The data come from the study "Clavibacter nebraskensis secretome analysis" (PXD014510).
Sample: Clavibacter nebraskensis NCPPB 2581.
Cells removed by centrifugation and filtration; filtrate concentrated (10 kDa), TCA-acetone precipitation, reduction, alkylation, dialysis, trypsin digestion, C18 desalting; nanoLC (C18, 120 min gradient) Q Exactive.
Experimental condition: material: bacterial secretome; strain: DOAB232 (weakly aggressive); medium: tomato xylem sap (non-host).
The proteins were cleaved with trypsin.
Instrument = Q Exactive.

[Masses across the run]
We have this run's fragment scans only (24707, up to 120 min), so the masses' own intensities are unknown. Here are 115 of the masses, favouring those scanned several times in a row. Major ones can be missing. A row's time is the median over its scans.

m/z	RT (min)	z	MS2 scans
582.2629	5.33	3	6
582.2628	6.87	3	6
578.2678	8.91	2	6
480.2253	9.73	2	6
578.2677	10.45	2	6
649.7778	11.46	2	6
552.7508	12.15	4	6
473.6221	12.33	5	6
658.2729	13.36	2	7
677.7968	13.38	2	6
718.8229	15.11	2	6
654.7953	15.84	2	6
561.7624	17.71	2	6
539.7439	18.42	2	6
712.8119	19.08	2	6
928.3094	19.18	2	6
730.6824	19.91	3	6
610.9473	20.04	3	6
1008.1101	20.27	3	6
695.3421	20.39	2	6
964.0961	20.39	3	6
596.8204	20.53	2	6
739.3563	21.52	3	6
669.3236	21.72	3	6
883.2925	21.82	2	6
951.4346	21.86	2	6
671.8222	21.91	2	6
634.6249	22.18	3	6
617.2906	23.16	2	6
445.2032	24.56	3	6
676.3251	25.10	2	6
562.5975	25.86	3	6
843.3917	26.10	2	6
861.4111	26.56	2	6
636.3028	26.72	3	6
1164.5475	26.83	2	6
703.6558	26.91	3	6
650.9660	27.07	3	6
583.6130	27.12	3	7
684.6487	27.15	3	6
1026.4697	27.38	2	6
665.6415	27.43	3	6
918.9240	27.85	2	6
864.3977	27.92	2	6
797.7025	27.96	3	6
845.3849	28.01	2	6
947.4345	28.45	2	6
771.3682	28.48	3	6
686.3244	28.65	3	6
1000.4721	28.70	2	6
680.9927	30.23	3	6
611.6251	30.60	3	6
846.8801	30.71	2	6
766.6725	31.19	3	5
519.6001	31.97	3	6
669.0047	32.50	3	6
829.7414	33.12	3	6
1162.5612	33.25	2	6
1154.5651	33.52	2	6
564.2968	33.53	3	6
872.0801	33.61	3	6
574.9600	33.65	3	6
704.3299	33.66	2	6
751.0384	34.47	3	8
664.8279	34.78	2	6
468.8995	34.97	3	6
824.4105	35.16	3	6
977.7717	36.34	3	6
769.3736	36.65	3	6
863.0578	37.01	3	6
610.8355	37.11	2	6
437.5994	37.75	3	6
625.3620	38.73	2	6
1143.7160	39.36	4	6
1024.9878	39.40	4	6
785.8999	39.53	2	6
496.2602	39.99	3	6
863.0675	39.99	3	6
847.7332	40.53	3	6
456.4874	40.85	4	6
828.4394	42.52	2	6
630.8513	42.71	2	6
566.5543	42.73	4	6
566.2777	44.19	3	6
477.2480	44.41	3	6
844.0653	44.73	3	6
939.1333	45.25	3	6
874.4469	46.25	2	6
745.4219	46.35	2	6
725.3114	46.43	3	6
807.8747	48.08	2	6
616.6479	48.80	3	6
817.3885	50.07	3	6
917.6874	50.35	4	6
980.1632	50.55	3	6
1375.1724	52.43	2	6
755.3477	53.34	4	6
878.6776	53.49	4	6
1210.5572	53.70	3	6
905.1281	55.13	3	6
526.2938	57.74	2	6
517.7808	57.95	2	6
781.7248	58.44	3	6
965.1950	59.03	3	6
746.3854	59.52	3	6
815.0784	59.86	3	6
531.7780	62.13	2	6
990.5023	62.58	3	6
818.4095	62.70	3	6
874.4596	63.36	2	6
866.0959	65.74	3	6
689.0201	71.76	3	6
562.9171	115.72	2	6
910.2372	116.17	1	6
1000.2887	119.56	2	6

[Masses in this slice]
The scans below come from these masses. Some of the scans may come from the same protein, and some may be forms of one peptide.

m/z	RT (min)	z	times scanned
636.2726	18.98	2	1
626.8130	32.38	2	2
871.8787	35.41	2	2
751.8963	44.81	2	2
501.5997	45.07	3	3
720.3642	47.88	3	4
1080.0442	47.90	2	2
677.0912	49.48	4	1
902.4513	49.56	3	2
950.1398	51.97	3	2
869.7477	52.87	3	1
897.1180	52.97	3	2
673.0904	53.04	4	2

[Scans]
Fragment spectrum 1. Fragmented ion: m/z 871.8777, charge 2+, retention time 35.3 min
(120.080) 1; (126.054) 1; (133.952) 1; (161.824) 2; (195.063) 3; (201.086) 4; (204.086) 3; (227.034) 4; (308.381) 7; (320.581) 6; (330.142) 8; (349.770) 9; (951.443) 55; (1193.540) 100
Fragment ions:
mz,ion
951.443,y9
1193.540,y12
201.086,b2
330.142,b3-18
120.080,immonium F
Sequences that fit:
1) EAFMAGGQNANFAGSDR: 60%
2) none of these: 40%

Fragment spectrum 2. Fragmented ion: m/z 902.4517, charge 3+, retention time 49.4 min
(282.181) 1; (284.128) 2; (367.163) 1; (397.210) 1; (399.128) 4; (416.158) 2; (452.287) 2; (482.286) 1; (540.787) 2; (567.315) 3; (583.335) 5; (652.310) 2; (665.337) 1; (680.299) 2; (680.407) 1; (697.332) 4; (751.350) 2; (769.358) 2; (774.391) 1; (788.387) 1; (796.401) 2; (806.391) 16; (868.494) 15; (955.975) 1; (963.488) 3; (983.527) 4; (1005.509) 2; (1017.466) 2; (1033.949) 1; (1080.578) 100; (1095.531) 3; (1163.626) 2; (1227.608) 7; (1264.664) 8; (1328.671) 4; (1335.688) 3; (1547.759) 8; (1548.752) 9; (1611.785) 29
Fragment ions:
mz,ion
482.286,y4
583.335,y5
868.494,y8
983.527,y9
1080.578,y10
540.787,y10(2+)
1227.608,y11
1328.671,y12
1611.785,y15
806.391,y15(2+)
416.158,b3
697.332,b6
796.401,b7
1163.626,y11-64
1264.664,y12-64
774.391,y15-64(2+)
399.128,b3-17
680.299,b6-17
963.488,b9-17
282.181,PAI internal
397.210,DPAI internal
452.287,PAIVA internal
Sequences that fit:
1) WNDPAIVALNPDATM(ox)PDATITAVHR: 90%

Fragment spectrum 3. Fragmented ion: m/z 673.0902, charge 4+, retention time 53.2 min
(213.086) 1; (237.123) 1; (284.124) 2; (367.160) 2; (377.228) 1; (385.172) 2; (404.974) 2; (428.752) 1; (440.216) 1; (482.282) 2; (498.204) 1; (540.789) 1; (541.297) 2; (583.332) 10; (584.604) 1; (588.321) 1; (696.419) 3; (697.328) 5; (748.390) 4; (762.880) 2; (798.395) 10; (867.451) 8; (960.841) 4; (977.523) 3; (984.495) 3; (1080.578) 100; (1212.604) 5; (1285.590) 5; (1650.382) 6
Compared with scan 2, this peptide measures about 16.00 Da lighter. Recurring here: scan 2's b6, y4, y5, y10 and y10(2+). Shifted by that mass, divided by the ion's charge: that scan's y15(2+) to 798.395.
Fragment ions:
mz,ion
482.282,y4
583.332,y5
696.419,y6
1080.578,y10
540.789,y10(2+)
798.395,y15(2+)
697.328,b6
213.086,DP internal
284.124,DPA internal
385.172,PDAT internal
440.216,LNPD internal
Sequences that fit:
1) WNDPAIVALNPDATMPDATITAVHR: 90%

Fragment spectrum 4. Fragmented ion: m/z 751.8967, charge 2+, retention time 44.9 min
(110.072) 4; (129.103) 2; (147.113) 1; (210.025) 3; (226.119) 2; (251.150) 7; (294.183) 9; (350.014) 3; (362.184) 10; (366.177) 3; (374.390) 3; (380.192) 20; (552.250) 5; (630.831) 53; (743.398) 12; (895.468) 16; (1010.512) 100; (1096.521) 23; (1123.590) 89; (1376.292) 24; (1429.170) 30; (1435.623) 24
Fragment ions:
mz,ion
147.113,y1
294.183,y2
1010.512,y10
1123.590,y11
630.831,y12(2+)
380.192,b3
1096.521,b11
129.103,y1-18
362.184,b3-18
251.150,LH internal
366.177,HLD internal
110.072,immonium H
Sequences that fit:
1) ELHLDSATTAGIFK: 90%

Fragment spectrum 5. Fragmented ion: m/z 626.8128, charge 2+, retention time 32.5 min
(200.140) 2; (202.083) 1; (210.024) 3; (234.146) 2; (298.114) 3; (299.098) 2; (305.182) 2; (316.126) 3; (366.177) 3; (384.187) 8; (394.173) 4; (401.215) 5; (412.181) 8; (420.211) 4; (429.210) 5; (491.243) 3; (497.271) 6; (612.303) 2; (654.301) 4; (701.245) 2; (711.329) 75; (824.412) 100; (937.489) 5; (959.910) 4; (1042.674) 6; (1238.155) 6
Fragment ions:
mz,ion
234.146,y2
305.182,y3
420.211,y4
491.243,y5
654.301,y6
711.329,y7
824.412,y8
937.489,y9
202.083,b3
316.126,b4
429.210,b5
298.114,b4-18
299.098,b4-17
412.181,b5-17
401.215,a5
Sequences that fit:
1) GGSNIIGYADASK: 99%

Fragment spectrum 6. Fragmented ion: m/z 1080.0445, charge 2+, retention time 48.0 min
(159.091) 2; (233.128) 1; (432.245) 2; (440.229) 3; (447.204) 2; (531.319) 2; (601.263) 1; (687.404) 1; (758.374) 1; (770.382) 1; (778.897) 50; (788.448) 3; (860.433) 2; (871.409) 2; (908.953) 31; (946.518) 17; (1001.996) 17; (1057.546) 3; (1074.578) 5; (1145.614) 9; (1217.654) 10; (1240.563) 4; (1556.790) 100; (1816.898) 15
Fragment ions:
mz,ion
432.245,y4
531.319,y5
687.404,y7
788.448,y8
946.518,y10
1074.578,y11
1145.614,y12
1556.790,y17
778.897,y17(2+)
860.433,y18(2+)
1816.898,y19
908.953,y19(2+)
1001.996,y20(2+)
440.229,b4
1057.546,y11-17
770.382,y17-17(2+)
447.204,WPY internal
601.263,PYPGGE internal
159.091,immonium W
Sequences that fit:
1) GVWPYPGGEAAQGTTGVVDAVK: 99%

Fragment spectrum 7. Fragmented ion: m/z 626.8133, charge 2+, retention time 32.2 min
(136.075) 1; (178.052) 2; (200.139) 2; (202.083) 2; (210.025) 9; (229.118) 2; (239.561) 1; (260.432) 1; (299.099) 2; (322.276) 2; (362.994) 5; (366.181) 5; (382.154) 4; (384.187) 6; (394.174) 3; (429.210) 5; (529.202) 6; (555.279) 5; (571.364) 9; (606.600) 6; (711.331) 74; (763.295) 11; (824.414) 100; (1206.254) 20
Same precursor as scan 5 and at about the same time. Shared peaks include scan 5's b3, b5, y7 and y8.
Fragment ions:
mz,ion
711.331,y7
824.414,y8
202.083,b3
429.210,b5
299.099,b4-17
136.075,immonium Y
Sequences that fit:
1) GGSNIIGYADASK: 90%

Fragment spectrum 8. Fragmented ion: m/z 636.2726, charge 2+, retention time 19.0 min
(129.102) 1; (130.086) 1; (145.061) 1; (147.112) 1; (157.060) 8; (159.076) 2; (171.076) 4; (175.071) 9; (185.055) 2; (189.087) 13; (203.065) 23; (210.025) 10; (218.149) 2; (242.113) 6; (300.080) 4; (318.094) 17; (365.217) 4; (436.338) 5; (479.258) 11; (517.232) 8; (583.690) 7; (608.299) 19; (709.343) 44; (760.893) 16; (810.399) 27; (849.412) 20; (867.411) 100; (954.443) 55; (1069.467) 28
Fragment ions:
mz,ion
147.112,y1
218.149,y2
365.217,y3
479.258,y4
608.299,y5
709.343,y6
810.399,y7
867.411,y8
954.443,y9
1069.467,y10
203.065,b2
318.094,b3
129.102,y1-18
130.086,y1-17
849.412,y8-18
185.055,b2-18
300.080,b3-18
175.071,a2
145.061,SG internal
159.076,GT internal
Sequences that fit:
1) SDDSGTTENFAK: 99%

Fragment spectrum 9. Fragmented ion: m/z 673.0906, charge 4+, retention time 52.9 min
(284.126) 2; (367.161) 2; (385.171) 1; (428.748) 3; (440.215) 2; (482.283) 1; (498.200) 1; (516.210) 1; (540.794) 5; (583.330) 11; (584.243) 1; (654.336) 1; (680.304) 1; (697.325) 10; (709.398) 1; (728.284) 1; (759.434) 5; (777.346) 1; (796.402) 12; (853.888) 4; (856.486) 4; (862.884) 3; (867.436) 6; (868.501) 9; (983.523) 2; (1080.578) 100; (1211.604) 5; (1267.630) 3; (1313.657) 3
The same precursor as scan 3 and at about the same time. Recurring here: scan 3's b6, y4, y5, y10 and y10(2+).
Fragment ions:
mz,ion
482.283,y4
583.330,y5
868.501,y8
983.523,y9
1080.578,y10
540.794,y10(2+)
1211.604,y11
584.243,b5
697.325,b6
796.402,b7
867.436,b8
680.304,b6-17
284.126,DPA internal
385.171,PDAT internal
440.215,LNPD internal
516.210,PDATM internal
Sequences that fit:
1) WNDPAIVALNPDATMPDATITAVHR: 90%

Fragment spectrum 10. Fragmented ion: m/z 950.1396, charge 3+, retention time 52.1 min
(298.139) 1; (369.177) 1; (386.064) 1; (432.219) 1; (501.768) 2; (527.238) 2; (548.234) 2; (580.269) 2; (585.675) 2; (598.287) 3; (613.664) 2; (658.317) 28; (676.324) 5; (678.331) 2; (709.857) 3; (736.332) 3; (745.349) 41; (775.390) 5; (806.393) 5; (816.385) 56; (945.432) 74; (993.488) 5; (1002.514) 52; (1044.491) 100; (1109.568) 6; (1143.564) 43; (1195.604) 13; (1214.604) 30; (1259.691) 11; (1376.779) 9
Fragment ions:
mz,ion
432.219,y4
658.317,y6
745.349,y7
816.385,y8
945.432,y9
1044.491,y10
1143.564,y11
1214.604,y12
1195.604,b11
298.139,PEA internal
369.177,PEAA internal
Sequences that fit:
1) IKVGDEFVGYSPEAAAAVVEASPEAEGR: 90%

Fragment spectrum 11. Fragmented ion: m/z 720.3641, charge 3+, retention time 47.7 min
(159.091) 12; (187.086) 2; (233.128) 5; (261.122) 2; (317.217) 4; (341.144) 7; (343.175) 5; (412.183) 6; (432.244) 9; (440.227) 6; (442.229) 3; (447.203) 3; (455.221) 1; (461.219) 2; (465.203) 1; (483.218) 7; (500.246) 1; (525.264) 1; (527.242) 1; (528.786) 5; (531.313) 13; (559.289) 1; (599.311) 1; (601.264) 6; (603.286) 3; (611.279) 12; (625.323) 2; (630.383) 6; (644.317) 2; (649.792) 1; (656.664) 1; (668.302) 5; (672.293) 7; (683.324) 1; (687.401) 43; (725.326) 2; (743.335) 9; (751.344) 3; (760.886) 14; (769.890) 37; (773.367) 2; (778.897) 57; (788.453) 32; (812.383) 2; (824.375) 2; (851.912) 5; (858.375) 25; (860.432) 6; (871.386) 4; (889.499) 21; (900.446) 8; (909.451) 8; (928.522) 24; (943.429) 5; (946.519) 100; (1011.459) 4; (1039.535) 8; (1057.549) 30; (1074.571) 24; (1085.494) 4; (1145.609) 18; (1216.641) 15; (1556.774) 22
Same neutral mass as scan 6, at another charge and at about the same time. Recurring here: that scan's y7, y8, y10, y11, y12, y17, y17(2+) and y18(2+).
Fragment ions:
mz,ion
317.217,y3
432.244,y4
531.313,y5
630.383,y6
687.401,y7
788.453,y8
889.499,y9
946.519,y10
1074.571,y11
1145.609,y12
1216.641,y13
1556.774,y17
778.897,y17(2+)
860.432,y18(2+)
343.175,b3
440.227,b4
603.286,b5
943.429,b9
1085.494,b11
928.522,y10-18
1057.549,y11-17
528.786,y11-18(2+)
769.890,y17-18(2+)
851.912,y18-17(2+)
900.446,y19-17(2+)
233.128,PY-28 internal
261.122,PY internal
341.144,PGGE internal
412.183,PGGEA internal
447.203,WPY internal
483.218,PGGEAA internal
159.091,immonium W
Sequences that fit:
1) GVWPYPGGEAAQGTTGVVDAVK: 99%

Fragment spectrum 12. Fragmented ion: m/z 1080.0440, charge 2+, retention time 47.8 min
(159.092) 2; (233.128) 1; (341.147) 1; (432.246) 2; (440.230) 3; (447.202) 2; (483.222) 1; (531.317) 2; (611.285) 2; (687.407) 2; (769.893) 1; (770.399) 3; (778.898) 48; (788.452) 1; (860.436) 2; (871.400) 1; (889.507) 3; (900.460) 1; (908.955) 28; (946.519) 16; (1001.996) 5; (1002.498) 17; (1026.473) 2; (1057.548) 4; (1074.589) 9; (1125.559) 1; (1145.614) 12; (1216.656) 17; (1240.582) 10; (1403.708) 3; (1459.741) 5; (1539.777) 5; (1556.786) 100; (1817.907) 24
The same precursor as scan 6 and at about the same time. The peaks in common include scan 6's y10, y11, y12, y17, y17(2+), y18(2+), y19(2+) and y20(2+).
Fragment ions:
mz,ion
432.246,y4
531.317,y5
687.407,y7
788.452,y8
889.507,y9
946.519,y10
1074.589,y11
1145.614,y12
1216.656,y13
1459.741,y16
1556.786,y17
778.898,y17(2+)
860.436,y18(2+)
908.955,y19(2+)
1001.996,y20(2+)
440.230,b4
1057.548,y11-17
1539.777,y17-17
769.893,y17-18(2+)
770.399,y17-17(2+)
900.460,y19-17(2+)
341.147,PGGE internal
447.202,WPY internal
483.222,PGGEAA internal
159.092,immonium W
Sequences that fit:
1) GVWPYPGGEAAQGTTGVVDAVK: 99%

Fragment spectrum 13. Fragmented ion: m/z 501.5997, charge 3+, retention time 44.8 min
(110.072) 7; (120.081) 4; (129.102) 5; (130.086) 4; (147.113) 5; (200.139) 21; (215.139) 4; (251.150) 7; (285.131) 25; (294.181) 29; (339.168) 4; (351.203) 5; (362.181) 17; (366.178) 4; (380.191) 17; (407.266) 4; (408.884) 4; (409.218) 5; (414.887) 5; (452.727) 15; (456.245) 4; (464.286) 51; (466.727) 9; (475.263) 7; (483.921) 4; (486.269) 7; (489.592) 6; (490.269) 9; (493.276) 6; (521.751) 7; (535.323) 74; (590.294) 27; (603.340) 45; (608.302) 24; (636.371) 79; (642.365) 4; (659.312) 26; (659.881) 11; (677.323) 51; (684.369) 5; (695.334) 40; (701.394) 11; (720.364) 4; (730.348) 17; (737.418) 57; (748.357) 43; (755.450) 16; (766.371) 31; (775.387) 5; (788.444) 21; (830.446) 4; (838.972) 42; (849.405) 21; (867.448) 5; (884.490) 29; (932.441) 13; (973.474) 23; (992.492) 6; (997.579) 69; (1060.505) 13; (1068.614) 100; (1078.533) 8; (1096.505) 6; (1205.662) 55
The same neutral mass as scan 4, in a different charge state and at about the same time. The peaks in common include that scan's b3, y1 and y2.
Fragment ions:
mz,ion
147.113,y1
294.181,y2
407.266,y3
464.286,y4
535.323,y5
636.371,y6
737.418,y7
380.191,b3
493.276,b4
608.302,b5
695.334,b6
766.371,b7
129.102,y1-18
130.086,y1-17
362.181,b3-18
475.263,b4-18
590.294,b5-18
677.323,b6-18
339.168,b6-18(2+)
748.357,b7-18
849.405,b8-18
215.139,a2
251.150,LH internal
366.178,HLD internal
110.072,immonium H
120.081,immonium F
Sequences that fit:
1) ELHLDSATTAGIFK: 99%
Probable co-eluting peptide: NIPTGTVIHAIELRPGGGAK, charge 4, m/z 501.04; its peaks: y6 486.269, y7 642.365, y8 755.450, y9 884.490, y10 997.579, y11 1068.614

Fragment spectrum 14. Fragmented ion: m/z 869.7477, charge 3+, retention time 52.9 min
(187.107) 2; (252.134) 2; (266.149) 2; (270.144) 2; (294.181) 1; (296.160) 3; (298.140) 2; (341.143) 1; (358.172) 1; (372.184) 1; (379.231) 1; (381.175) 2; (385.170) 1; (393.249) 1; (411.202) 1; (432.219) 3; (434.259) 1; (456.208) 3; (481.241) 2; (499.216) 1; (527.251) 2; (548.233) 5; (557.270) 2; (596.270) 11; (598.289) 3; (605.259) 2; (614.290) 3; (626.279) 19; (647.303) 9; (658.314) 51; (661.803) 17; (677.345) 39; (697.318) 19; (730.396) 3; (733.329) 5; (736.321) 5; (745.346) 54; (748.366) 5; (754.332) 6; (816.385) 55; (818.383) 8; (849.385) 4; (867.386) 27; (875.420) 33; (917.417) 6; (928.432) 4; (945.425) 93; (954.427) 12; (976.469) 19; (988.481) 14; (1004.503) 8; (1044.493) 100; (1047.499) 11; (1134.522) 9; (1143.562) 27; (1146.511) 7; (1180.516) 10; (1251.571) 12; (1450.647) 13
Compared with scan 10, the neutral mass is about 241.18 Da lighter. The peaks in common include that scan's y4, y6, y7, y8, y9, y10 and y11. Shifted by that mass: scan 10's b11 to 954.427 (b9 here).
Fragment ions:
mz,ion
432.219,y4
658.314,y6
745.346,y7
816.385,y8
945.425,y9
1044.493,y10
1143.562,y11
548.233,b5
647.303,b6
867.386,b8
954.427,b9
1180.516,b11
298.140,PEA internal
385.170,SPEA internal
Sequences that fit:
1) VGDEFVGYSPEAAAAVVEASPEAEGR: 99%

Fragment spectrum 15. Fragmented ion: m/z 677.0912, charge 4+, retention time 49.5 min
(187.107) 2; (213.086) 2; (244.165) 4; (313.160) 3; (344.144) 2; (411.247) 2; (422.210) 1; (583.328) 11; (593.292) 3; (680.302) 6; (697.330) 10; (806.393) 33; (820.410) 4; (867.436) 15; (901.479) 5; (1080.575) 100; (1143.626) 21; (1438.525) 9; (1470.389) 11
Same neutral mass as scan 2, at another charge and at about the same time. Shared peaks include that scan's b6, y5, y10 and y15(2+).
Fragment ions:
mz,ion
411.247,y3
583.328,y5
1080.575,y10
806.393,y15(2+)
697.330,b6
867.436,b8
680.302,b6-17
213.086,DP internal
Sequences that fit:
1) WNDPAIVALNPDATM(ox)PDATITAVHR: 90%

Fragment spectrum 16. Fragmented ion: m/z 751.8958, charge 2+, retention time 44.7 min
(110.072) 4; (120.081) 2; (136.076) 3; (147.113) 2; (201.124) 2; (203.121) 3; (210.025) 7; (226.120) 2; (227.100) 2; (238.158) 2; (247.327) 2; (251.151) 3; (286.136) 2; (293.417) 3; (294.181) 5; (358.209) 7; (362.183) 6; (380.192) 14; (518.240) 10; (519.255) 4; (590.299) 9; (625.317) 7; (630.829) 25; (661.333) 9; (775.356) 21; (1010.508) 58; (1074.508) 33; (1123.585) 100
The same neutral mass as scan 13, at another charge and at about the same time. Recurring here: that scan's b3, y1 and y2.
Fragment ions:
mz,ion
147.113,y1
294.181,y2
1010.508,y10
1123.585,y11
630.829,y12(2+)
380.192,b3
362.183,b3-18
590.299,b5-18
251.151,LH internal
110.072,immonium H
120.081,immonium F
Sequences that fit:
1) ELHLDSATTAGIFK: 90%

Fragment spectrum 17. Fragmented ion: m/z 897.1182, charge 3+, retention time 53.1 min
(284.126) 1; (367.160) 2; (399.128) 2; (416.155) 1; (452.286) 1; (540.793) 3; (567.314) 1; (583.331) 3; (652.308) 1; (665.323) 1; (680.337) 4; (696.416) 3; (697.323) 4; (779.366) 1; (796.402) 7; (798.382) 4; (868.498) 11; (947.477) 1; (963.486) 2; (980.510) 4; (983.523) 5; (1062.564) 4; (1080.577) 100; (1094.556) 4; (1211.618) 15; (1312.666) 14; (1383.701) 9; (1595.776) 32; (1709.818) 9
The same neutral mass as scan 9, in a different charge state and at about the same time. Shared peaks include scan 9's b6, b7, y5, y8, y9, y10, y10(2+) and y11.
Fragment ions:
mz,ion
583.331,y5
696.416,y6
868.498,y8
983.523,y9
1080.577,y10
540.793,y10(2+)
1211.618,y11
1312.666,y12
1383.701,y13
1595.776,y15
798.382,y15(2+)
1709.818,y16
947.477,y18(2+)
416.155,b3
697.323,b6
796.402,b7
980.510,b9
1094.556,b10
1062.564,y10-18
399.128,b3-17
779.366,b7-17
963.486,b9-17
284.126,DPA internal
452.286,PAIVA internal
Sequences that fit:
1) WNDPAIVALNPDATMPDATITAVHR: 99%

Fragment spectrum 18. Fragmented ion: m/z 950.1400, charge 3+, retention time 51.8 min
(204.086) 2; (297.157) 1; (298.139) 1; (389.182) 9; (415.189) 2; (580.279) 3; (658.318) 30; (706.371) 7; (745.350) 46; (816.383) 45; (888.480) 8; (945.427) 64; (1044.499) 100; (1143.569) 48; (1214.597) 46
The same precursor as scan 10 and at about the same time. Shared peaks include that scan's y6, y7, y8, y9, y10, y11 and y12.
Fragment ions:
mz,ion
658.318,y6
745.350,y7
816.383,y8
945.427,y9
1044.499,y10
1143.569,y11
1214.597,y12
888.480,b8
415.189,y4-17
298.139,PEA internal
Sequences that fit:
1) IKVGDEFVGYSPEAAAAVVEASPEAEGR: 90%

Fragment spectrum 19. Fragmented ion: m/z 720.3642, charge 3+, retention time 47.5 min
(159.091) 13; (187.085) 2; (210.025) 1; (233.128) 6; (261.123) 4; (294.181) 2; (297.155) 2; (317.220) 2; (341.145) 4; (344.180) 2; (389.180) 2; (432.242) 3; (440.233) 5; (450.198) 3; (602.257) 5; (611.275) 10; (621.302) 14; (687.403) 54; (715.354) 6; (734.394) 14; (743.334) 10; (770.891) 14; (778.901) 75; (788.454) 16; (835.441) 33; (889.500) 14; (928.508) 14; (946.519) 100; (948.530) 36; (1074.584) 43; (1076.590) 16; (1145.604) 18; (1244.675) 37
Same precursor as scan 11 and at about the same time. Recurring here: scan 11's y4, y7, y8, y9, y10, y11, y12 and y17(2+).
Fragment ions:
mz,ion
317.220,y3
432.242,y4
687.403,y7
788.454,y8
889.500,y9
946.519,y10
1074.584,y11
1145.604,y12
778.901,y17(2+)
440.233,b4
928.508,y10-18
233.128,PY-28 internal
261.123,PY internal
341.145,PGGE internal
159.091,immonium W
Sequences that fit:
1) GVWPYPGGEAAQGTTGVVDAVK: 90%
Probable co-eluting peptide: C(cam)SPPVTSSTPAQLTLNNFAR, charge 3, m/z 721.03; its peaks: y6 734.394, y7 835.441, y8 948.530, y9 1076.590, y11 1244.675

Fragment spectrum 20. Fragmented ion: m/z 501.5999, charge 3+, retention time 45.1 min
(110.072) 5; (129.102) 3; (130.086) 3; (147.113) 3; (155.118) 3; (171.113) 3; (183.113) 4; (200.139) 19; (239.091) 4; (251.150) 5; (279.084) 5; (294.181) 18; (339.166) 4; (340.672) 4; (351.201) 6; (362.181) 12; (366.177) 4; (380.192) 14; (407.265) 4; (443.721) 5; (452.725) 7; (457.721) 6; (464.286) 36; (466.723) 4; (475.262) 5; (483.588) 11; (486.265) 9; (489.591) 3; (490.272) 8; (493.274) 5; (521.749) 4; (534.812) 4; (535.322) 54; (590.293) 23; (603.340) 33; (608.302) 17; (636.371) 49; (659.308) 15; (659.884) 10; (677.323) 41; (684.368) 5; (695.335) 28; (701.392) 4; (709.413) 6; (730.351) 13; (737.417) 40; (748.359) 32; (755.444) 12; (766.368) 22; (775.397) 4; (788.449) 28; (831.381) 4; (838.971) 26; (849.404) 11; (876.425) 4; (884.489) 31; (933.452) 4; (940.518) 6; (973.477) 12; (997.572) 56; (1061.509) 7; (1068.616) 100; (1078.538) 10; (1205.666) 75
Same precursor as scan 13 and at about the same time. Shared peaks include that scan's b7, y1, y2, y3, y4, y5, y6 and y7.
Fragment ions:
mz,ion
147.113,y1
294.181,y2
407.265,y3
464.286,y4
535.322,y5
636.371,y6
737.417,y7
380.192,b3
493.274,b4
608.302,b5
695.335,b6
766.368,b7
129.102,y1-18
130.086,y1-17
362.181,b3-18
475.262,b4-18
590.293,b5-18
677.323,b6-18
339.166,b6-18(2+)
748.359,b7-18
849.404,b8-18
171.113,GI internal
251.150,LH internal
366.177,HLD internal
110.072,immonium H
Sequences that fit:
1) ELHLDSATTAGIFK: 99%
Probable co-eluting peptide: NIPTGTVIHAIELRPGGGAK, charge 4, m/z 501.04; its peaks: y6 486.265, y9 884.489, y10 997.572, y11 1068.616, y12 1205.666

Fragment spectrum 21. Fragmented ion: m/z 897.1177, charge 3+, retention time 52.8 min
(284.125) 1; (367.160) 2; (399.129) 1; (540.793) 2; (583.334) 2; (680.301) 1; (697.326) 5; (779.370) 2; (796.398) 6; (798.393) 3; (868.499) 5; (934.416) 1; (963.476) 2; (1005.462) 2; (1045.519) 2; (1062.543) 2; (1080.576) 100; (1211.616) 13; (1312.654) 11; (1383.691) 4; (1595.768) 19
Same neutral mass as scan 3, in a different charge state and at about the same time. The peaks in common include scan 3's b6, y5, y10, y10(2+) and y15(2+).
Fragment ions:
mz,ion
583.334,y5
868.499,y8
1080.576,y10
540.793,y10(2+)
1211.616,y11
1312.654,y12
1383.691,y13
1595.768,y15
798.393,y15(2+)
697.326,b6
796.398,b7
399.129,b3-17
680.301,b6-17
779.370,b7-17
963.476,b9-17
284.125,DPA internal
Sequences that fit:
1) WNDPAIVALNPDATMPDATITAVHR: 90%

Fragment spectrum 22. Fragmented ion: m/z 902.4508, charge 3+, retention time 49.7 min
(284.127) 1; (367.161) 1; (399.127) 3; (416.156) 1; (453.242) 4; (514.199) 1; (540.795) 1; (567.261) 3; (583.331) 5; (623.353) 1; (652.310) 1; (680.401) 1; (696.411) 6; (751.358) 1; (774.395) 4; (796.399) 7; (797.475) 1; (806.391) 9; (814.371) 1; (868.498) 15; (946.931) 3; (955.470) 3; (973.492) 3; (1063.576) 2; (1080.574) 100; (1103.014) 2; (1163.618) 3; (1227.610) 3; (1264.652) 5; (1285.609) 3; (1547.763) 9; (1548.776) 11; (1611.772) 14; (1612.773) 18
The same precursor as scan 2 and at about the same time. Recurring here: that scan's b7, y5, y8, y10, y10(2+), y11, y15 and y15(2+).
Fragment ions:
mz,ion
583.331,y5
696.411,y6
868.498,y8
1080.574,y10
540.795,y10(2+)
1227.610,y11
1611.772,y15
806.391,y15(2+)
955.470,y18(2+)
416.156,b3
796.399,b7
1163.618,y11-64
774.395,y15-64(2+)
399.127,b3-17
1612.773,y15 isotope
Sequences that fit:
1) WNDPAIVALNPDATM(ox)PDATITAVHR: 90%

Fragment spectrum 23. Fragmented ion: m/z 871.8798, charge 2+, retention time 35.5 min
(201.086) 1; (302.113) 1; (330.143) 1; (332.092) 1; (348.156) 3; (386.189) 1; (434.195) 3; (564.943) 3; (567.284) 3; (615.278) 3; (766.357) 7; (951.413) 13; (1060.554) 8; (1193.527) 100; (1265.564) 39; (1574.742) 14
Fragment ions:
mz,ion
434.195,y4
766.357,y7
951.413,y9
1193.527,y12
201.086,b2
348.156,b3
330.143,b3-18
Sequences that fit:
1) EAFMAGGQNANFAGSDR: 90%

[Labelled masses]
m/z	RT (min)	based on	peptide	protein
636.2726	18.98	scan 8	SDDSGTTENFAK	pstS
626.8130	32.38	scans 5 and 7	GGSNIIGYADASK	pstS
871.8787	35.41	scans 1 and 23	EAFMAGGQNANFAGSDR	pstS
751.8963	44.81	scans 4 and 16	ELHLDSATTAGIFK	pstS
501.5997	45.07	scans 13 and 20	ELHLDSATTAGIFK	pstS
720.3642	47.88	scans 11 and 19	GVWPYPGGEAAQGTTGVVDAVK	pstS
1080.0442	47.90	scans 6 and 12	GVWPYPGGEAAQGTTGVVDAVK	pstS
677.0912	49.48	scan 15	WNDPAIVALNPDATM(ox)PDATITAVHR	pstS
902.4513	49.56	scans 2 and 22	WNDPAIVALNPDATM(ox)PDATITAVHR	pstS
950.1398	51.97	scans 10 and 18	IKVGDEFVGYSPEAAAAVVEASPEAEGR	pstS
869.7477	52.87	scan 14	VGDEFVGYSPEAAAAVVEASPEAEGR	pstS
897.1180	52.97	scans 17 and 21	WNDPAIVALNPDATMPDATITAVHR	pstS
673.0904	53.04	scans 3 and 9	WNDPAIVALNPDATMPDATITAVHR	pstS

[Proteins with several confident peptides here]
- Scans 2, 3, 4, 5, 6, 7, 8, 9, 10, 11, 12, 13, 14, 15, 16, 17, 18, 19, 20, 21, 22 and 23: 8 peptides of Phosphate-binding protein (pstS, A0AAI8ZK21). These scans cover residues 84-100, 141-154, 160-196, 212-246 and 255-282 of its 365 residues. Scan 1 may belong here too.